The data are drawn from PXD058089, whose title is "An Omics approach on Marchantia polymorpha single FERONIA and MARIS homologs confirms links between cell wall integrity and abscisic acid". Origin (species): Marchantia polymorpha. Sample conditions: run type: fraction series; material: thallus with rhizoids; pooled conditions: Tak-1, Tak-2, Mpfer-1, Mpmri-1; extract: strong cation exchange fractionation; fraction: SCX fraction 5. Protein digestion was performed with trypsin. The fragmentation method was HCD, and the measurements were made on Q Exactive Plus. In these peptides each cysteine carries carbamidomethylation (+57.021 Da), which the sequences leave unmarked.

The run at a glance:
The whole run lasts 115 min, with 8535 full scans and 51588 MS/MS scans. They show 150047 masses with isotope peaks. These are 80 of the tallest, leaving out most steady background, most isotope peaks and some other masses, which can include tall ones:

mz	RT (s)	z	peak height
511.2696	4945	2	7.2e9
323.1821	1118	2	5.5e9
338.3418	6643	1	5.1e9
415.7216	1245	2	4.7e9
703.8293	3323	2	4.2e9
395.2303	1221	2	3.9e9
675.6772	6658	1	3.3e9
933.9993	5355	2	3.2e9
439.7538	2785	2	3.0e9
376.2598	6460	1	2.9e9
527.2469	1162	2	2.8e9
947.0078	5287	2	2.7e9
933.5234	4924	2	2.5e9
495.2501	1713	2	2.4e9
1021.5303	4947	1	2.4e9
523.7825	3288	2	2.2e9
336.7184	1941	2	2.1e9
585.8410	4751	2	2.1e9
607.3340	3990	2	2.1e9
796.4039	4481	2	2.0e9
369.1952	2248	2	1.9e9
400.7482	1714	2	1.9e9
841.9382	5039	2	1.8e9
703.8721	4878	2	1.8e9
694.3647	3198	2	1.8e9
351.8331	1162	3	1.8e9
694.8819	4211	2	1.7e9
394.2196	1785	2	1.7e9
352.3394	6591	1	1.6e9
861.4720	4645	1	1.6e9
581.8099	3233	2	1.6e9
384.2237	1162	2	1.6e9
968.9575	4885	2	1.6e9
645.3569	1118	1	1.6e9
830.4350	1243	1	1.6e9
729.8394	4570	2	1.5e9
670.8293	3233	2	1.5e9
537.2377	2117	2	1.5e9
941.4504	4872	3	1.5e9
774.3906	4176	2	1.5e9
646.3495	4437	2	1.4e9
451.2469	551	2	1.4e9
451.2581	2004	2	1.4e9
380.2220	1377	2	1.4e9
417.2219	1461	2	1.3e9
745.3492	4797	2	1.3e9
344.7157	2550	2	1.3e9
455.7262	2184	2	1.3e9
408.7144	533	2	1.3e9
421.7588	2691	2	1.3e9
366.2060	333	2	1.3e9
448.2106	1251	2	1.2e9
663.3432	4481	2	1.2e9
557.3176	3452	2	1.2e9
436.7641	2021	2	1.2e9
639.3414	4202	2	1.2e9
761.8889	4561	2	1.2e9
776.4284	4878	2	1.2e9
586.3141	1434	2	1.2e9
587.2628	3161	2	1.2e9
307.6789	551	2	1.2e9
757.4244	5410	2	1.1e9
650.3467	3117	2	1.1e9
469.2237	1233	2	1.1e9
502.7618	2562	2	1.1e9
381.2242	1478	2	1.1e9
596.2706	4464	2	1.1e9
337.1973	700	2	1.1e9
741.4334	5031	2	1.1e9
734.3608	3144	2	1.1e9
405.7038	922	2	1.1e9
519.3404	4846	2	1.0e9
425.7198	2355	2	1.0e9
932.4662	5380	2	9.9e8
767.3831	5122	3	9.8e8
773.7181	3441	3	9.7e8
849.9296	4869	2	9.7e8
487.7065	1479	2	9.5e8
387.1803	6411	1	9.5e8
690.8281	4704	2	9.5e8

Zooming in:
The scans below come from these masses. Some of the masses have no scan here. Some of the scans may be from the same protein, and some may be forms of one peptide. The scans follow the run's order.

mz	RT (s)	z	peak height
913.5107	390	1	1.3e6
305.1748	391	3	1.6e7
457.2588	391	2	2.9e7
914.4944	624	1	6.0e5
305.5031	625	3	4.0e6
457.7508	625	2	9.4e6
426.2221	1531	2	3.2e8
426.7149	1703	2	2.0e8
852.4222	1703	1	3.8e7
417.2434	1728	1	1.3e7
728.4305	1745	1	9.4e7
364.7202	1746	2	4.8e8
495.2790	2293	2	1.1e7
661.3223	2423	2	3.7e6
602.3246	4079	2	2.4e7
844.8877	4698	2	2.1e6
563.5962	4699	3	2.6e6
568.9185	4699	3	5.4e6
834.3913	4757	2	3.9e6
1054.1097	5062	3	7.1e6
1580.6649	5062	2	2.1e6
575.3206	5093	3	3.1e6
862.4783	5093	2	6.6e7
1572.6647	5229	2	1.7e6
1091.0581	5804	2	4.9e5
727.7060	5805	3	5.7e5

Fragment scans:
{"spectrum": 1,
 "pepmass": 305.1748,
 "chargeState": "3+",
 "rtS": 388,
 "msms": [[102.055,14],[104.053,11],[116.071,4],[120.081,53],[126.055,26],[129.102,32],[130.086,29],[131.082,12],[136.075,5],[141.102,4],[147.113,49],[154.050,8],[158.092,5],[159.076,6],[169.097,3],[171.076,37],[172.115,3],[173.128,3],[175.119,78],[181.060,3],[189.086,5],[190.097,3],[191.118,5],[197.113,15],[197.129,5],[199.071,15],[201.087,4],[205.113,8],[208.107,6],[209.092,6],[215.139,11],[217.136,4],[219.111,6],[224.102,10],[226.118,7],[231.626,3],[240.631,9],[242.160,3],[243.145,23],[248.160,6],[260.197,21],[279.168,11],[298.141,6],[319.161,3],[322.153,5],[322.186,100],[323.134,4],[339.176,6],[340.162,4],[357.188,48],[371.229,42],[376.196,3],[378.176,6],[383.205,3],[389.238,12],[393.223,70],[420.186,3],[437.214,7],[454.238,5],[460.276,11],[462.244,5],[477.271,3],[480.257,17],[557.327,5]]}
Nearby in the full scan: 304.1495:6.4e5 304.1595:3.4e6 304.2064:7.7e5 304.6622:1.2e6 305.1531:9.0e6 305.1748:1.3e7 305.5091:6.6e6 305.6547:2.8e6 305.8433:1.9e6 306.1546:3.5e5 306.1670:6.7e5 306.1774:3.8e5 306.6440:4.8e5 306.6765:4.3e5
Assignment: NKNPAEIK
Reliability: 0.99
Protein: Photosystem I reaction center subunit II, chloroplastic (AXG93_3017s1420, A0A176WIF1)
What each peak is: imm(E) 102.055 | y1-H2O 129.102 | y1-NH3 130.086 | y1 147.113 | b4-NH3++ 219.111 | b2-NH3 226.118 | b2 243.145 | y2 260.197 | y5++ 279.168 | internal PAE 298.141 | b3-H2O 339.176 | b3-NH3 340.162 | b3 357.188 | y3-H2O 371.229 | y3 389.238 | b4-NH3 437.214 | b4 454.238 | y4 460.276 | y5 557.327

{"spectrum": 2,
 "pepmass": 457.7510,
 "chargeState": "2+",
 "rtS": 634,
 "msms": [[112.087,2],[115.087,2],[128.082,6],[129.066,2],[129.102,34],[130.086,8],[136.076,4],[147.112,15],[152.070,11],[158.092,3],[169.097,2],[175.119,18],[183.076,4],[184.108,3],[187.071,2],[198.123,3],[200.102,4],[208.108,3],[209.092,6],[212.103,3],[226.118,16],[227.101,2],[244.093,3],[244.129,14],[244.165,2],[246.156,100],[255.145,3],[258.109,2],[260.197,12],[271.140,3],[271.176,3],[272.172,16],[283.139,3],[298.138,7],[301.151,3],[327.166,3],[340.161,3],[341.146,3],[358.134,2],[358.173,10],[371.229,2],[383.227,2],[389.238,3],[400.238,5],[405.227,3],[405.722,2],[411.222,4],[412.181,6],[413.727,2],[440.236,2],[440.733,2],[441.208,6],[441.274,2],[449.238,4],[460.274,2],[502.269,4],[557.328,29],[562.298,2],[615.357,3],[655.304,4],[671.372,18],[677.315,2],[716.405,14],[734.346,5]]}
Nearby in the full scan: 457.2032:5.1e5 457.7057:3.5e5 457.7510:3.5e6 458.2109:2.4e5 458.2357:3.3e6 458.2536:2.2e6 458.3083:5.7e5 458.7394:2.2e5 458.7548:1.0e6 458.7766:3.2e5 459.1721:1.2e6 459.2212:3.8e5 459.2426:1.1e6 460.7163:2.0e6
Compared with scan 1, this peptide measures about 0.98 Da heavier. Recurring here: that scan's y1, y2, y3, y4 and y5. Moved by the same mass: that scan's b2 to 244.129, b3 to 358.173.
Assignment: N[Deamidated]KNPAEIK
Reliability: 0.99
Protein: Photosystem I reaction center subunit II, chloroplastic (AXG93_3017s1420, A0A176WIF1)
What each peak is: y1-H2O 129.102 | y1-NH3 130.086 | y1 147.112 | b2-H2O 226.118 | b2-NH3 227.101 | b2 244.129 | y2 260.197 | internal NPA 283.139 | internal PAE 298.138 | b3-H2O 340.161 | b3-NH3 341.146 | b3 358.173 | y3-H2O 371.229 | y3 389.238 | y7++ 400.238 | internal PAEI 411.222 | internal NPAE 412.181 | prec-NH3++ 449.238 | y4 460.274 | y5 557.328 | b6 655.304 | y6 671.372

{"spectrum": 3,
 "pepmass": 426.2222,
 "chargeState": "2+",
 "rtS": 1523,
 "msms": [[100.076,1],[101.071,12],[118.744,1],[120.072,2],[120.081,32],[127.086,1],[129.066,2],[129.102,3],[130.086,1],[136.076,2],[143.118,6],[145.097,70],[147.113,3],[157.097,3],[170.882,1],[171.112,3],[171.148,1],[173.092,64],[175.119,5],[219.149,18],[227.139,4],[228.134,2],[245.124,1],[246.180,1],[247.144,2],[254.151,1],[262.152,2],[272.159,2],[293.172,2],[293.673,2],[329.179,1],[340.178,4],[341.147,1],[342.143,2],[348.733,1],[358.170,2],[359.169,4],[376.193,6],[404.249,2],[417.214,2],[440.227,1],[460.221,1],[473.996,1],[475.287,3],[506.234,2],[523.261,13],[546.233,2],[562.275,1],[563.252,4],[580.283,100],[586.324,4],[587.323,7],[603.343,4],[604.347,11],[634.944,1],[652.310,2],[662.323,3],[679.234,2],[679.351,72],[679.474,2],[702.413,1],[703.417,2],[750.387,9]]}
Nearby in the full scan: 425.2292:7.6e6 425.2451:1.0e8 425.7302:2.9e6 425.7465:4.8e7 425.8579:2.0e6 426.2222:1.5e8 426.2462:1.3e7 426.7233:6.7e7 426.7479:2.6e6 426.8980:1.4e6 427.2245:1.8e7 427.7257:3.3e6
Assignment: TAVGFNSR
Reliability: 0.99
Protein: Photosystem I reaction center subunit II, chloroplastic (AXG93_3017s1420, A0A176WIF1)
What each peak is: imm(F) 120.081 | internal VG-CO 129.102 | internal AV-CO 143.118 | a2 145.097 | internal VG 157.097 | internal AV 171.112 | b2 173.092 | y1 175.119 | internal AVG 228.134 | y2-NH3 245.124 | b3-H2O 254.151 | y2 262.152 | b3 272.159 | b4 329.179 | y6++ 340.178 | y3-NH3 359.169 | y3 376.193 | prec-H2O++ 417.214 | y4-NH3 506.234 | y4 523.261 | y5-H2O 562.275 | y5-NH3 563.252 | y5 580.283 | y6-NH3 662.323 | y6 679.351 | y7 750.387
Likely interfering peptide: FVQASAVK/2 at m/z 425.25, with y1 147.113 | y2 246.180 | b2 247.144 | y4 404.249 | y5 475.287 | y6 603.343 | y7 702.413

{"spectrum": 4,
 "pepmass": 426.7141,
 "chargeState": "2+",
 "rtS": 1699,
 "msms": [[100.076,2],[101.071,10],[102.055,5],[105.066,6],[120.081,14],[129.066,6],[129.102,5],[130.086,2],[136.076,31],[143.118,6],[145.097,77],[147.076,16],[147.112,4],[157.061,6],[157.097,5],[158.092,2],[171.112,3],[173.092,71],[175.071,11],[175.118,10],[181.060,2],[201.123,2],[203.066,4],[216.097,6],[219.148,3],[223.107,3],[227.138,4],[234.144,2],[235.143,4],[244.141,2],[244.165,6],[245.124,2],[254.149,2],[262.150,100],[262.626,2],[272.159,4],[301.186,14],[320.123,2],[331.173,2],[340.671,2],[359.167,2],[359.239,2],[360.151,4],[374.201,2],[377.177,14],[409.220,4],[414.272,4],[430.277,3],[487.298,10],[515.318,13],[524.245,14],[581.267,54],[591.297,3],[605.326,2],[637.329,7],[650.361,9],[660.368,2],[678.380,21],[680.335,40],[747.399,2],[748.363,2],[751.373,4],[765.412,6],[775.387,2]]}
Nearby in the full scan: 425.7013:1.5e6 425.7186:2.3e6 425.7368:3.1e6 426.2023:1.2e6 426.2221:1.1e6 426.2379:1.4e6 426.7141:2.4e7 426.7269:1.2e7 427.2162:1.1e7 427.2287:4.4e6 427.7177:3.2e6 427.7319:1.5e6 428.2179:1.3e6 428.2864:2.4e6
Against scan 3, this peptide measures about 0.98 Da heavier. Recurring here: scan 3's b2, b3, y1 and y2. Moved by the same mass, divided by the ion's charge: scan 3's y3 to 377.177, y4 to 524.245, y5 to 581.267, y6 to 680.335, y6++ to 340.671.
Assignment: TAVGFN[Deamidated]SR
Reliability: 0.99
Protein: Photosystem I reaction center subunit II, chloroplastic (AXG93_3017s1420, A0A176WIF1)
What each peak is: imm(F) 120.081 | internal VG-CO 129.102 | internal AV-CO 143.118 | a2 145.097 | internal VG 157.097 | y1-NH3 158.092 | internal AV 171.112 | b2 173.092 | internal N[Deamidated]S-CO 175.071 | y1 175.118 | internal N[Deamidated]S 203.066 | y2-H2O 244.141 | a3 244.165 | y2-NH3 245.124 | b3-H2O 254.149 | y2 262.150 | y4++ 262.626 | b3 272.159 | internal GFN[Deamidated] 320.123 | y6++ 340.671 | y3-H2O 359.167 | y3-NH3 360.151 | y3 377.177 | y4 524.245 | y5 581.267 | y6 680.335 | y7 751.373

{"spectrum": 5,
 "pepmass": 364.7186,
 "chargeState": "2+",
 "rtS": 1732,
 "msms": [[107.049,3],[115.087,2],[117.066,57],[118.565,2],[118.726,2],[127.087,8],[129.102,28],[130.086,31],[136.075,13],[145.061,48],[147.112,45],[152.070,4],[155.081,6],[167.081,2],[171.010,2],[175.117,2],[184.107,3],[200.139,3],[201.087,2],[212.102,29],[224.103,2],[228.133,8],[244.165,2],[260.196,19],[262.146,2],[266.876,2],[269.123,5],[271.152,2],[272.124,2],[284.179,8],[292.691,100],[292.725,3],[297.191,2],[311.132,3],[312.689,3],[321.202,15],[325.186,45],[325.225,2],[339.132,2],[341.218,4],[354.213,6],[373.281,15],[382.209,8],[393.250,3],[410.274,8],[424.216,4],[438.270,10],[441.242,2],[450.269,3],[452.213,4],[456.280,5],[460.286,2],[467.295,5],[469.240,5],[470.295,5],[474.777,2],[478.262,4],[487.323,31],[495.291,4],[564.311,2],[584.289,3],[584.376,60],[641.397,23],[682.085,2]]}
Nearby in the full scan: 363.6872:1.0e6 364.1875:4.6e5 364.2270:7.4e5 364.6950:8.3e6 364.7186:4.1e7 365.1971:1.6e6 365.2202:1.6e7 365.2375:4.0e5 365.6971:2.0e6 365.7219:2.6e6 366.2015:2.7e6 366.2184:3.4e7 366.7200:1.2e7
Assignment: SGPNLLK
Reliability: 0.99
Protein: Photosystem I reaction center subunit II, chloroplastic (AXG93_3017s1420, A0A176WIF1)
What each peak is: a2 117.066 | internal GP-CO 127.087 | y1-H2O 129.102 | y1-NH3 130.086 | b2 145.061 | y1 147.112 | internal GP 155.081 | internal PN-CO 184.107 | internal NL-CO 200.139 | internal PN 212.102 | b3-H2O 224.103 | internal NL 228.133 | y4++ 244.165 | y2 260.196 | internal GPN 269.123 | y5-NH3++ 284.179 | y5++ 292.691 | y6-NH3++ 312.689 | y6++ 321.202 | internal PNL 325.186 | b4-NH3 339.132 | internal NLL 341.218 | y3 373.281 | internal GPNL 382.209 | internal PNLL 438.270 | a5 441.242 | b5-NH3 452.213 | b5 469.240 | y4-NH3 470.295 | y4 487.323 | b6-H2O 564.311 | y5 584.376 | y6 641.397

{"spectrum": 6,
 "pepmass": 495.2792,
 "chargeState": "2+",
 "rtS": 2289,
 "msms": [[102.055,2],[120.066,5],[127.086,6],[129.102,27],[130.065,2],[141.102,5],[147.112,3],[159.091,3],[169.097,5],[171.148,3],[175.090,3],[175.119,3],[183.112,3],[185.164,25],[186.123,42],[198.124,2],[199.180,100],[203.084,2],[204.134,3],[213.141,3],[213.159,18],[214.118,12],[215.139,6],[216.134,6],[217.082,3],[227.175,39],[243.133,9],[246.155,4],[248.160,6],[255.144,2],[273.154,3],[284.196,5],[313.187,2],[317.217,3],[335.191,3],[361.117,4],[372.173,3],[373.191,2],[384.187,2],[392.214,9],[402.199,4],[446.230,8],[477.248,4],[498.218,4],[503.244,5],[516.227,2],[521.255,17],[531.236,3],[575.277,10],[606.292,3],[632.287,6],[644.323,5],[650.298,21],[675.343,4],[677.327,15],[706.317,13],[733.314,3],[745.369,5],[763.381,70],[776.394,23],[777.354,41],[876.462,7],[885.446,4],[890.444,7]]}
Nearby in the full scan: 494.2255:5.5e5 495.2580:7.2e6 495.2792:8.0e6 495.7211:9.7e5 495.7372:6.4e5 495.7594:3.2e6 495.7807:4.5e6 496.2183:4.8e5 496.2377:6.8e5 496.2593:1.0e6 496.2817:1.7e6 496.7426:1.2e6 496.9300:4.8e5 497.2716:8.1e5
Assignment: no confident match
Several fragments fit a peptide of similar m/z: NVVAECLGK/2 at m/z 495.26, with y1 147.112 | y2 204.134 | b2 214.118 | b3 313.187 | y3 317.217 | y4 477.248 | y5 606.292 | y6 677.327 | y7 776.394

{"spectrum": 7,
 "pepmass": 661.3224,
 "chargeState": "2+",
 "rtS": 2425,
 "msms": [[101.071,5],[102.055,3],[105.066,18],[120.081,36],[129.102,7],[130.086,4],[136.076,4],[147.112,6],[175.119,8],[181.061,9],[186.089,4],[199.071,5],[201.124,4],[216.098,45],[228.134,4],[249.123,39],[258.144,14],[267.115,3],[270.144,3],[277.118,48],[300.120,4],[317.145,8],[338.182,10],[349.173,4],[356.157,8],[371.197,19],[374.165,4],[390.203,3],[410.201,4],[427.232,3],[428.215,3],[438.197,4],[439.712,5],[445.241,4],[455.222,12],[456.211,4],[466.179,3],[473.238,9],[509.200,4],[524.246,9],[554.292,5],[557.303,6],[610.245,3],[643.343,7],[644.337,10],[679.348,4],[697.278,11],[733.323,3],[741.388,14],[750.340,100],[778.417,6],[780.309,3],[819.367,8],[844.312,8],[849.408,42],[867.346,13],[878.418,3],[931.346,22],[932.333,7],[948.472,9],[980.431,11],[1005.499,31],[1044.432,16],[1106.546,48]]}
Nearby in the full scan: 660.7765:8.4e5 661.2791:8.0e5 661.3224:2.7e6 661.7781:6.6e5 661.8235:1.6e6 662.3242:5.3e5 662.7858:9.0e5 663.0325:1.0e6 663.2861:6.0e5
Assignment: SQTGVVPEGEYR
Reliability: 0.99
Protein: C2H2-type domain-containing protein (AXG93_891s1150, A0A176VLC6)
What each peak is: imm(Q) 101.071 | imm(E) 102.055 | imm(Y) 136.076 | y1 175.119 | b2-NH3 199.071 | b2 216.098 | internal TGV 258.144 | b3-NH3 300.120 | b3 317.145 | y2 338.182 | b4-H2O 356.157 | b4 374.165 | a5 445.241 | b5-H2O 455.222 | b5-NH3 456.211 | b5 473.238 | y4 524.246 | b6-H2O 554.292 | y6 750.340 | y7 849.408 | y8 948.472 | y9 1005.499 | y10 1106.546
Likely interfering peptide: FELSM[Oxidation]STCSDK/2 at m/z 660.77, with y1 147.112 | b2 277.118 | y3 349.173 | b3 390.203 | y4 509.200 | y5 610.245 | y6 697.278 | y7 844.312 | y8 931.346 | y9 1044.432

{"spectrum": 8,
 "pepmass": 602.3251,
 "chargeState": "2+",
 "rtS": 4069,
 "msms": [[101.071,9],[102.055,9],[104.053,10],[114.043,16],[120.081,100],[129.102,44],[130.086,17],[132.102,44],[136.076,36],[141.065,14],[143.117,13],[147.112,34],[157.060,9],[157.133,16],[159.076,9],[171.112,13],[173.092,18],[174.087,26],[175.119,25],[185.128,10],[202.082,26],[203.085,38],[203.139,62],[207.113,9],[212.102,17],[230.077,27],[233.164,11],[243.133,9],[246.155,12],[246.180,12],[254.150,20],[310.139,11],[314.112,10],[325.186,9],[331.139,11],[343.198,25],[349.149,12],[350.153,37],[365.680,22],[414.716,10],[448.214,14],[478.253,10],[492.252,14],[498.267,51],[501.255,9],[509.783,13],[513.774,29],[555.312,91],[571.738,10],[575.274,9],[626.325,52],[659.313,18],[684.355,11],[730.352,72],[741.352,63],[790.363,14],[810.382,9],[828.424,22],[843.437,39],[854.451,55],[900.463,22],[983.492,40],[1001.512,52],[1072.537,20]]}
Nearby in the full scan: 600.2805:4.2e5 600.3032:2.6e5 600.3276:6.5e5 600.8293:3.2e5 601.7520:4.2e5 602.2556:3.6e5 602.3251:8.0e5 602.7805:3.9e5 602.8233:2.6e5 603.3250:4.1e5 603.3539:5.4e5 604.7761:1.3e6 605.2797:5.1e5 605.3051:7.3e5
Assignment: KEQCLALGTAL
Reliability: 0.99
Protein: Photosystem I reaction center subunit II, chloroplastic (AXG93_3017s1420, A0A176WIF1)
What each peak is: imm(Q) 101.071 | imm(E) 102.055 | y1 132.102 | y2-H2O 185.128 | y2 203.139 | y4-H2O 343.198 | b6++ 365.680 | b9-H2O++ 492.252 | b9++ 501.255 | b5 659.313 | b6 730.352 | b7 843.437 | b8 900.463 | b9-H2O 983.492 | b9 1001.512 | b10 1072.537

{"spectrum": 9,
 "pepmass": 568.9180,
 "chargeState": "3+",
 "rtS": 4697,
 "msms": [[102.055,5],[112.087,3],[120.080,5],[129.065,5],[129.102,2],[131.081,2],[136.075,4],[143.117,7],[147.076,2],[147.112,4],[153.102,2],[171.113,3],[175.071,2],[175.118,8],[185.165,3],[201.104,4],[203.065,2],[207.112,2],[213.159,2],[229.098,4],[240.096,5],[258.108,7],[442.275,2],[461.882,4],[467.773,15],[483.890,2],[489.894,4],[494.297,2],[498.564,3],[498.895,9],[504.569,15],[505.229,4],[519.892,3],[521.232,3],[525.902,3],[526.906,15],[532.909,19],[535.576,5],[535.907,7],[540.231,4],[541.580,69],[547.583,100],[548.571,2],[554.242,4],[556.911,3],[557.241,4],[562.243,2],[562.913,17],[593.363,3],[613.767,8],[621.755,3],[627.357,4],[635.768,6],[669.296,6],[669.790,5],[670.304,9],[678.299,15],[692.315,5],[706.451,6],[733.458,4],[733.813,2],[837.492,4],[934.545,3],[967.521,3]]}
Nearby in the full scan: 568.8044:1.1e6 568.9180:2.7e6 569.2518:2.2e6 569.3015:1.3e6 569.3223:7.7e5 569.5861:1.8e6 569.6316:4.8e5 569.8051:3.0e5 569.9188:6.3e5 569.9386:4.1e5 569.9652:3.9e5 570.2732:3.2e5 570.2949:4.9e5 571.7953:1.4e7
Assignment: not identified

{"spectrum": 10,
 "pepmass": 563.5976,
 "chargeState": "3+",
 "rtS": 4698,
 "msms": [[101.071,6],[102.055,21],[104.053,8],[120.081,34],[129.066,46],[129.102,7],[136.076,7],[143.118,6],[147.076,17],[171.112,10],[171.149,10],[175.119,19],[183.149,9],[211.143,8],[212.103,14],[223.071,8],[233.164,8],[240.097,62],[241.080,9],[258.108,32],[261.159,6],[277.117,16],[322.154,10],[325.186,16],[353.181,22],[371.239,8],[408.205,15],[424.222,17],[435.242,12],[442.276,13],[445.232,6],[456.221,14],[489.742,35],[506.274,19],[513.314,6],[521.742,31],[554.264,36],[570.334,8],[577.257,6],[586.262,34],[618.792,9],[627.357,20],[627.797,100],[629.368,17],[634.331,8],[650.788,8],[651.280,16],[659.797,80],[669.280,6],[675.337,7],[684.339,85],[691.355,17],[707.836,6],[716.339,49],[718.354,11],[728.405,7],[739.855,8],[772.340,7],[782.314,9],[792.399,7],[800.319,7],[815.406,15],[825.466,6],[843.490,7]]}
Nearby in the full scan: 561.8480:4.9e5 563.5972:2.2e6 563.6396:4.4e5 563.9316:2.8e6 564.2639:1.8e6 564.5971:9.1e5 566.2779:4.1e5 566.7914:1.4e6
Assignment: EQIFEMPTGGAAIM[Oxidation]R + a sodium ion in place of a proton (+21.982 Da) (site open)
Reliability: 0.90
Protein: Photosystem I reaction center subunit II, chloroplastic (AXG93_3017s1420, A0A176WIF1)
What each peak is: imm(Q) 101.071 | a1 102.055 | imm(M) 104.053 | imm(F) 120.081 | internal GA 129.066 | y1 175.119 | internal IF-CO 233.164 | b2-H2O 240.097 | b2-NH3 241.080 | b2 258.108 | internal IF 261.159 | y2 322.154 | b3-H2O 353.181 | y3-CH4SO 371.239 | y3 435.242 | y4-CH4SO 442.276 | y9++ 445.232 | y4 506.274 | y5-CH4SO 513.314 | y11-CH4SO++ 554.264 | y6-CH4SO 570.334 | y11-H2O++ 577.257 | y11++ 586.262 | y7-CH4SO 627.357 | y12-CH4SO++ 627.797 | y6 634.331 | y12-H2O++ 650.788 | b5-H2O 651.280 | y12++ 659.797 | b5 669.280 | y13-CH4SO++ 684.339 | y7 691.355 | y13++ 716.339 | y8-CH4SO 728.405 | b6-H2O 782.314 | y8 792.399 | b6 800.319

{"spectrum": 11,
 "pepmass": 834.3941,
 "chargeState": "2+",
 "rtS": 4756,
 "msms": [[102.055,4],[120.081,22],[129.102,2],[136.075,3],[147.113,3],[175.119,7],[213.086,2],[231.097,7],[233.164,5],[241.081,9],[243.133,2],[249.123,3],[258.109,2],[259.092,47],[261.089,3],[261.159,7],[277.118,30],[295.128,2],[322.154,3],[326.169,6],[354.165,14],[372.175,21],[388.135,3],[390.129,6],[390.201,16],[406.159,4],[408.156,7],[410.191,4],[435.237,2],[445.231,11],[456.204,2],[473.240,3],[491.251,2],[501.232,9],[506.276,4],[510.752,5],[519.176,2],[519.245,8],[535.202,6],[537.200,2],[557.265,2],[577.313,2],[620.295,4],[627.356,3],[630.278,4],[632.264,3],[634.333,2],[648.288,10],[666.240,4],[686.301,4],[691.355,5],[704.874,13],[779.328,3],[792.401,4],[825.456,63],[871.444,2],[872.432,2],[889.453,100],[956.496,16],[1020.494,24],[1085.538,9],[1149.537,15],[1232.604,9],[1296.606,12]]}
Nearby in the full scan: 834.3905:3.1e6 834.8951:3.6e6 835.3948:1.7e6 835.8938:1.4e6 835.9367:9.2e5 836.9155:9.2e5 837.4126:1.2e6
Relative to scan 10, the neutral mass is about 21.00 Da lighter. Recurring here: that scan's y1, y2, y3, y4, y6, y7, y8 and y9++. Shifted by that mass: that scan's b5 to 648.288, b6 to 779.328.
Assignment: EQ[Deamidated]IFEMPTGGAAIM[Oxidation]R
Reliability: 0.98
Protein: Photosystem I reaction center subunit II, chloroplastic (AXG93_3017s1420, A0A176WIF1)
What each peak is: a1 102.055 | imm(F) 120.081 | y1 175.119 | a2 231.097 | internal IF-CO 233.164 | b2-H2O 241.081 | internal Q[Deamidated]I 243.133 | internal FE-CO 249.123 | b2 259.092 | internal EM 261.089 | internal IF 261.159 | internal FE 277.118 | y2 322.154 | b3-H2O 354.165 | b3 372.175 | internal Q[Deamidated]IF 390.201 | internal FEM 408.156 | y3 435.237 | y9++ 445.231 | a4 491.251 | b4-H2O 501.232 | y4 506.276 | y10++ 510.752 | b4 519.245 | y5 577.313 | a5 620.295 | y7-CH4SO 627.356 | b5-H2O 630.278 | y6 634.333 | b5 648.288 | y7 691.355 | b6 779.328 | y8 792.401 | y9-CH4SO 825.456 | y9-H2O 871.444 | y9-NH3 872.432 | y9 889.453 | y10-CH4SO 956.496 | y10 1020.494 | y11-CH4SO 1085.538 | y11 1149.537 | y12-CH4SO 1232.604 | y12 1296.606

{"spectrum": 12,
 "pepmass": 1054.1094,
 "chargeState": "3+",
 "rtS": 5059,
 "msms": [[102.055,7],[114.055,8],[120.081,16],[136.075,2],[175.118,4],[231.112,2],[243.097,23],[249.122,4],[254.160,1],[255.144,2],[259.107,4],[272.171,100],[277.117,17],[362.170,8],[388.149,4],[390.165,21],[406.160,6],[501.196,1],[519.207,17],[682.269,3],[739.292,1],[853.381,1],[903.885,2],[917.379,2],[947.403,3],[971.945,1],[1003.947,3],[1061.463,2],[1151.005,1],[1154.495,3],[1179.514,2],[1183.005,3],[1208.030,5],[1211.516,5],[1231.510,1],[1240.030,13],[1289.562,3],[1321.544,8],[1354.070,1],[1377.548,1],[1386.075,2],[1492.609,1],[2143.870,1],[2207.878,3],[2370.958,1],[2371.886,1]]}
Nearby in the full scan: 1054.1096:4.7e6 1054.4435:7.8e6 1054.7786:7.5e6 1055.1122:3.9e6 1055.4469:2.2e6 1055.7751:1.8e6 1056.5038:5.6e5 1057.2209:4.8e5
Assignment: [Acetyl]-AEFEYGGGGEDLSGTRPFESDYM[Oxidation]GYDPR
Reliability: 0.99
Protein: Clathrin light chain (AXG93_3661s1410, A0A176VMV7)
What each peak is: imm(E) 102.055 | b1 114.055 | imm(F) 120.081 | imm(Y) 136.075 | y1 175.118 | b2 243.097 | internal EF-CO 249.122 | y2-H2O 254.160 | y2-NH3 255.144 | internal EF-H2O 259.107 | y2 272.171 | internal EF 277.117 | a3 362.170 | internal EFE-H2O 388.149 | b3 390.165 | internal EFE 406.160 | b4-H2O 501.196 | b4 519.207 | b5 682.269 | b6 739.292 | y7-CH4SO 853.381 | y15++ 903.885 | y7 917.379 | y16++ 947.403 | y17-CH4SO++ 971.945 | y17++ 1003.947 | y18++ 1061.463 | y21-CH4SO++ 1151.005 | y20++ 1154.495 | y22-CH4SO++ 1179.514 | y21++ 1183.005 | y23-CH4SO++ 1208.030 | y22++ 1211.516 | y23-NH3++ 1231.510 | y23++ 1240.030 | y24-CH4SO++ 1289.562 | y24++ 1321.544 | y25-CH4SO++ 1354.070 | y11-H2O 1377.548 | y25++ 1386.075 | y12 1492.609

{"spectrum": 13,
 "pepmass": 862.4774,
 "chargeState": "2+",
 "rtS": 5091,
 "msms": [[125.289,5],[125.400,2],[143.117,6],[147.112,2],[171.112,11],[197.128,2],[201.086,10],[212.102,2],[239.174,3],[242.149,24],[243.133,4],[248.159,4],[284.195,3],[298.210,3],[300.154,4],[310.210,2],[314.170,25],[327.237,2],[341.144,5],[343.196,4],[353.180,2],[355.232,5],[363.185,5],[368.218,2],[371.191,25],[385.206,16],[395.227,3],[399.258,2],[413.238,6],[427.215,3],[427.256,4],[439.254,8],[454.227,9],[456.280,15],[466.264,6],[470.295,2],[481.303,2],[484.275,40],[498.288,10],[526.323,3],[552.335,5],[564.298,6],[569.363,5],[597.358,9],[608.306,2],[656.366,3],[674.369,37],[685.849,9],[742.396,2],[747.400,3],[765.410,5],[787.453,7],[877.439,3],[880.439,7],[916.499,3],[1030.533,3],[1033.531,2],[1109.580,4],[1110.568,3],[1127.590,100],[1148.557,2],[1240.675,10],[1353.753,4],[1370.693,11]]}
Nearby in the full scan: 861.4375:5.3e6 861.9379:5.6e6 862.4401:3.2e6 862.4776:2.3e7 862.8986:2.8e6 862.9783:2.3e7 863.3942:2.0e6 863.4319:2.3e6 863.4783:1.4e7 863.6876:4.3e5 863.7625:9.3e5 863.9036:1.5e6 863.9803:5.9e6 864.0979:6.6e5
Assignment: AVAELIPNELPTIDTK
Reliability: 0.99
Protein: Clathrin light chain (AXG93_3661s1410, A0A176VMV7)
What each peak is: a2 143.117 | y1 147.112 | b2 171.112 | internal AE 201.086 | internal PN 212.102 | b3 242.149 | internal EL 243.133 | y2 248.159 | internal VAE 300.154 | internal AEL 314.170 | internal PNE 341.144 | a4 343.196 | b4-H2O 353.180 | y3 363.185 | b4 371.191 | internal VAEL 413.238 | internal PTID 427.215 | internal AELI 427.256 | internal IPNE 454.227 | a5 456.280 | b5-H2O 466.264 | b5 484.275 | y10++ 564.298 | a6 569.363 | b6 597.358 | y6 674.369 | y7 787.453 | y8 916.499 | y9 1030.533 | y10-H2O 1109.580 | y10-NH3 1110.568 | y10 1127.590 | y11 1240.675 | y12 1353.753

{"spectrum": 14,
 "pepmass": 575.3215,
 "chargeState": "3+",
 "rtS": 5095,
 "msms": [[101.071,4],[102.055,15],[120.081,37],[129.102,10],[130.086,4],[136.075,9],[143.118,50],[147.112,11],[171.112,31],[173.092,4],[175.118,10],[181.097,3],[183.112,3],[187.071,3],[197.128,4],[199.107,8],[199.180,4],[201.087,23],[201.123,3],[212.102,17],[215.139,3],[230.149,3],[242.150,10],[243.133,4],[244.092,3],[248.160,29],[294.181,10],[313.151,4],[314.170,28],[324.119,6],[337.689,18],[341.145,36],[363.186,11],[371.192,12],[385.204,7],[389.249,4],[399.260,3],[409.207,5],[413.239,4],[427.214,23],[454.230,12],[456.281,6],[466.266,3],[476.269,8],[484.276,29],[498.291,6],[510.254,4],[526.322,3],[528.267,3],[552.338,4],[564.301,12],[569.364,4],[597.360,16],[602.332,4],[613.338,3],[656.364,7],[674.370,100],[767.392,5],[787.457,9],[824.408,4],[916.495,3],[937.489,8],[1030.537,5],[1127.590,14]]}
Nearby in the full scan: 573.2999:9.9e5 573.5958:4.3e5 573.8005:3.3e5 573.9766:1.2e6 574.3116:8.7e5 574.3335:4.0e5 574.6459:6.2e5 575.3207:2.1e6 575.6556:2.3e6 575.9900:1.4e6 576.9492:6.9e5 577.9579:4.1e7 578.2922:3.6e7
The same neutral mass as scan 13, at another charge and at about the same time. The peaks in common include scan 13's y2, y3, y6, y7, y8, y9, y10 and y10++.
Assignment: AVAELIPNELPTIDTK
Reliability: 0.99
Protein: Clathrin light chain (AXG93_3661s1410, A0A176VMV7)
What each peak is: imm(E) 102.055 | y1-H2O 129.102 | y1-NH3 130.086 | a2 143.118 | y1 147.112 | b2 171.112 | y3-H2O++ 173.092 | internal PT-H2O 181.097 | internal TI-H2O 197.128 | internal PT 199.107 | internal AE 201.087 | internal PN 212.102 | internal TI 215.139 | y2-H2O 230.149 | b3 242.150 | internal EL 243.133 | internal NE 244.092 | y2 248.160 | internal AEL 314.170 | y6++ 337.689 | internal PNE 341.145 | y3 363.186 | b4 371.192 | internal VAEL 413.239 | internal IPNE 454.230 | a5 456.281 | b5-H2O 466.266 | y4 476.269 | b5 484.276 | internal PTIDT 528.267 | y10++ 564.301 | a6 569.364 | b6 597.360 | y6-H2O 656.364 | y6 674.370 | y7 787.457 | y8 916.495 | b9 937.489 | y9 1030.537 | y10 1127.590

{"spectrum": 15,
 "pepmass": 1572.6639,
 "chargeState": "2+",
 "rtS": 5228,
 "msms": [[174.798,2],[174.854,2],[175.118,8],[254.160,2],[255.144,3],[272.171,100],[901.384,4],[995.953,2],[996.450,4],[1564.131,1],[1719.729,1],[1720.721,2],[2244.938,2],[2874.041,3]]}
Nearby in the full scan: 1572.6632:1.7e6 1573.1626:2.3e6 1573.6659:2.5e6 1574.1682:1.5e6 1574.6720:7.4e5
Relative to scan 12, the neutral mass is about 15.99 Da lighter. The peaks in common include scan 12's y1 and y2. Moved by the same mass, divided by the ion's charge: that scan's y7 to 901.384, y17++ to 995.953.
Assignment: [Acetyl]-AEFEYGGGGEDLSGTRPFESDYMGYDPR
Reliability: 0.60
Protein: Clathrin light chain (AXG93_3661s1410, A0A176VMV7), if the peptide is right
What each peak is: y1 175.118 | y2-H2O 254.160 | y2-NH3 255.144 | y2 272.171 | y7 901.384 | y17++ 995.953 | y17++ iso1 996.450 | prec-NH3++ 1564.131

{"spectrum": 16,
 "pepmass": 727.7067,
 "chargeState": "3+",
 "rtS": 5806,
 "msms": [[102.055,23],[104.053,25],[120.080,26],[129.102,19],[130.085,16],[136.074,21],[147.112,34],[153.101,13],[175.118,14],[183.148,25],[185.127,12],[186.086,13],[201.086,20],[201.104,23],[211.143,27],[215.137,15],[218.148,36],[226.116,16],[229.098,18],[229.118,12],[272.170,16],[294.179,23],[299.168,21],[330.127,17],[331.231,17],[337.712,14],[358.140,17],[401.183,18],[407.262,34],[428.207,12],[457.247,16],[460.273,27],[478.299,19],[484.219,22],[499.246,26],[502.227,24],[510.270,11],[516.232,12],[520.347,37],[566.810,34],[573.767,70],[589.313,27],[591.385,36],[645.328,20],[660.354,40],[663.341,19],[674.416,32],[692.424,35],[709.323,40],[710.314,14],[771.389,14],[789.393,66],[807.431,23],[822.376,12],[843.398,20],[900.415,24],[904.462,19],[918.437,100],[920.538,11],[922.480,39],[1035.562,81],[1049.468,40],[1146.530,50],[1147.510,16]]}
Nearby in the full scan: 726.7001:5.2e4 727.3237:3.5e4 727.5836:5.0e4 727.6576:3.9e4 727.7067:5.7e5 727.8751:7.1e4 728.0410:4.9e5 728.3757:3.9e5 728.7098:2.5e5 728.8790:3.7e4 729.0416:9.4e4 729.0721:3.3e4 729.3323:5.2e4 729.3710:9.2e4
Assignment: IPPVLATLDDPMEEAEELAK
Reliability: 0.99
Protein: RNA helicase (AXG93_2772s1120, A0A176WHC2)
What each peak is: imm(E) 102.055 | imm(M) 104.053 | y1-H2O 129.102 | y1-NH3 130.085 | y1 147.112 | a2 183.148 | internal LA 185.127 | internal EA 201.086 | internal PM-CO 201.104 | b2 211.143 | internal TL 215.137 | y2 218.148 | internal PM 229.098 | internal LD 229.118 | internal PPV 294.179 | internal EEA 330.127 | y3 331.231 | internal PME 358.140 | b4 407.262 | y4 460.273 | internal PPVLA 478.299 | y9-H2O++ 516.232 | b5 520.347 | y10++ 573.767 | y5 589.313 | b6 591.385 | y6 660.354 | b7-H2O 674.416 | b7 692.424 | y7-H2O 771.389 | y7 789.393 | y15-H2O++ 822.376 | y8-H2O 900.415 | y8 918.437 | b9 920.538 | b10 1035.562 | y9 1049.468 | y10 1146.530

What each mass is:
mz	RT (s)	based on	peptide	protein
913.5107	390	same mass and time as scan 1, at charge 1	NKNPAEIK	Photosystem I reaction center subunit II, chloroplastic (A0A176WIF1)
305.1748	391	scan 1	NKNPAEIK	Photosystem I reaction center subunit II, chloroplastic (A0A176WIF1)
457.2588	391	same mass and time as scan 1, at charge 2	NKNPAEIK	Photosystem I reaction center subunit II, chloroplastic (A0A176WIF1)
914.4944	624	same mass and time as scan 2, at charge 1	N[Deamidated]KNPAEIK	Photosystem I reaction center subunit II, chloroplastic (A0A176WIF1)
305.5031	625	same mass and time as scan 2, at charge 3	N[Deamidated]KNPAEIK	Photosystem I reaction center subunit II, chloroplastic (A0A176WIF1)
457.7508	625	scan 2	N[Deamidated]KNPAEIK	Photosystem I reaction center subunit II, chloroplastic (A0A176WIF1)
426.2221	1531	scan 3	TAVGFNSR	Photosystem I reaction center subunit II, chloroplastic (A0A176WIF1)
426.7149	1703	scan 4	TAVGFN[Deamidated]SR	Photosystem I reaction center subunit II, chloroplastic (A0A176WIF1)
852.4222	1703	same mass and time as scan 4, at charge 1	TAVGFN[Deamidated]SR	Photosystem I reaction center subunit II, chloroplastic (A0A176WIF1)
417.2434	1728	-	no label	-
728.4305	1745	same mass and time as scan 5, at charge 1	SGPNLLK	Photosystem I reaction center subunit II, chloroplastic (A0A176WIF1)
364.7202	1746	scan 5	SGPNLLK	Photosystem I reaction center subunit II, chloroplastic (A0A176WIF1)
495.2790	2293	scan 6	no label	-
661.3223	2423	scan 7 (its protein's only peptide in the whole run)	SQTGVVPEGEYR	C2H2-type domain-containing protein (A0A176VLC6) (rests on one peptide)
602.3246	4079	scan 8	KEQCLALGTAL	Photosystem I reaction center subunit II, chloroplastic (A0A176WIF1)
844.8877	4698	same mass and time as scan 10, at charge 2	EQIFEMPTGGAAIM[Oxidation]R, carrying a sodium ion in place of a proton (+21.982 Da) at an undetermined site	Photosystem I reaction center subunit II, chloroplastic (A0A176WIF1)
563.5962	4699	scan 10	EQIFEMPTGGAAIM[Oxidation]R with a sodium ion in place of a proton (+21.982 Da) (unlocalised)	Photosystem I reaction center subunit II, chloroplastic (A0A176WIF1)
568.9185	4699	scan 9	no label	-
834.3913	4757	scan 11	EQ[Deamidated]IFEMPTGGAAIM[Oxidation]R	Photosystem I reaction center subunit II, chloroplastic (A0A176WIF1)
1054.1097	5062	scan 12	[Acetyl]-AEFEYGGGGEDLSGTRPFESDYM[Oxidation]GYDPR	Clathrin light chain (A0A176VMV7)
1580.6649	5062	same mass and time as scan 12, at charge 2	[Acetyl]-AEFEYGGGGEDLSGTRPFESDYM[Oxidation]GYDPR	Clathrin light chain (A0A176VMV7)
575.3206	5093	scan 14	AVAELIPNELPTIDTK	Clathrin light chain (A0A176VMV7)
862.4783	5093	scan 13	AVAELIPNELPTIDTK	Clathrin light chain (A0A176VMV7)
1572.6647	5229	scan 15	[Acetyl]-AEFEYGGGGEDLSGTRPFESDYMGYDPR (uncertain)	Clathrin light chain (A0A176VMV7), if the peptide is right
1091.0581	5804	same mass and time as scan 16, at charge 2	IPPVLATLDDPMEEAEELAK	RNA helicase (A0A176WHC2)
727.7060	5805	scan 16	IPPVLATLDDPMEEAEELAK	RNA helicase (A0A176WHC2)

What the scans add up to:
- Scans 1, 2, 3, 4, 5, 8, 10 and 11: 5 peptides of Photosystem I reaction center subunit II, chloroplastic (AXG93_3017s1420, A0A176WIF1). These scans cover residues 114-135, 139-149, 187-194 and 199-206 of its 226 residues.
- Scans 12, 13 and 14: 2 peptides of Clathrin light chain (AXG93_3661s1410, A0A176VMV7). These scans cover residues 2-29 and 240-255 of its 388 residues. Scan 15 may belong here too.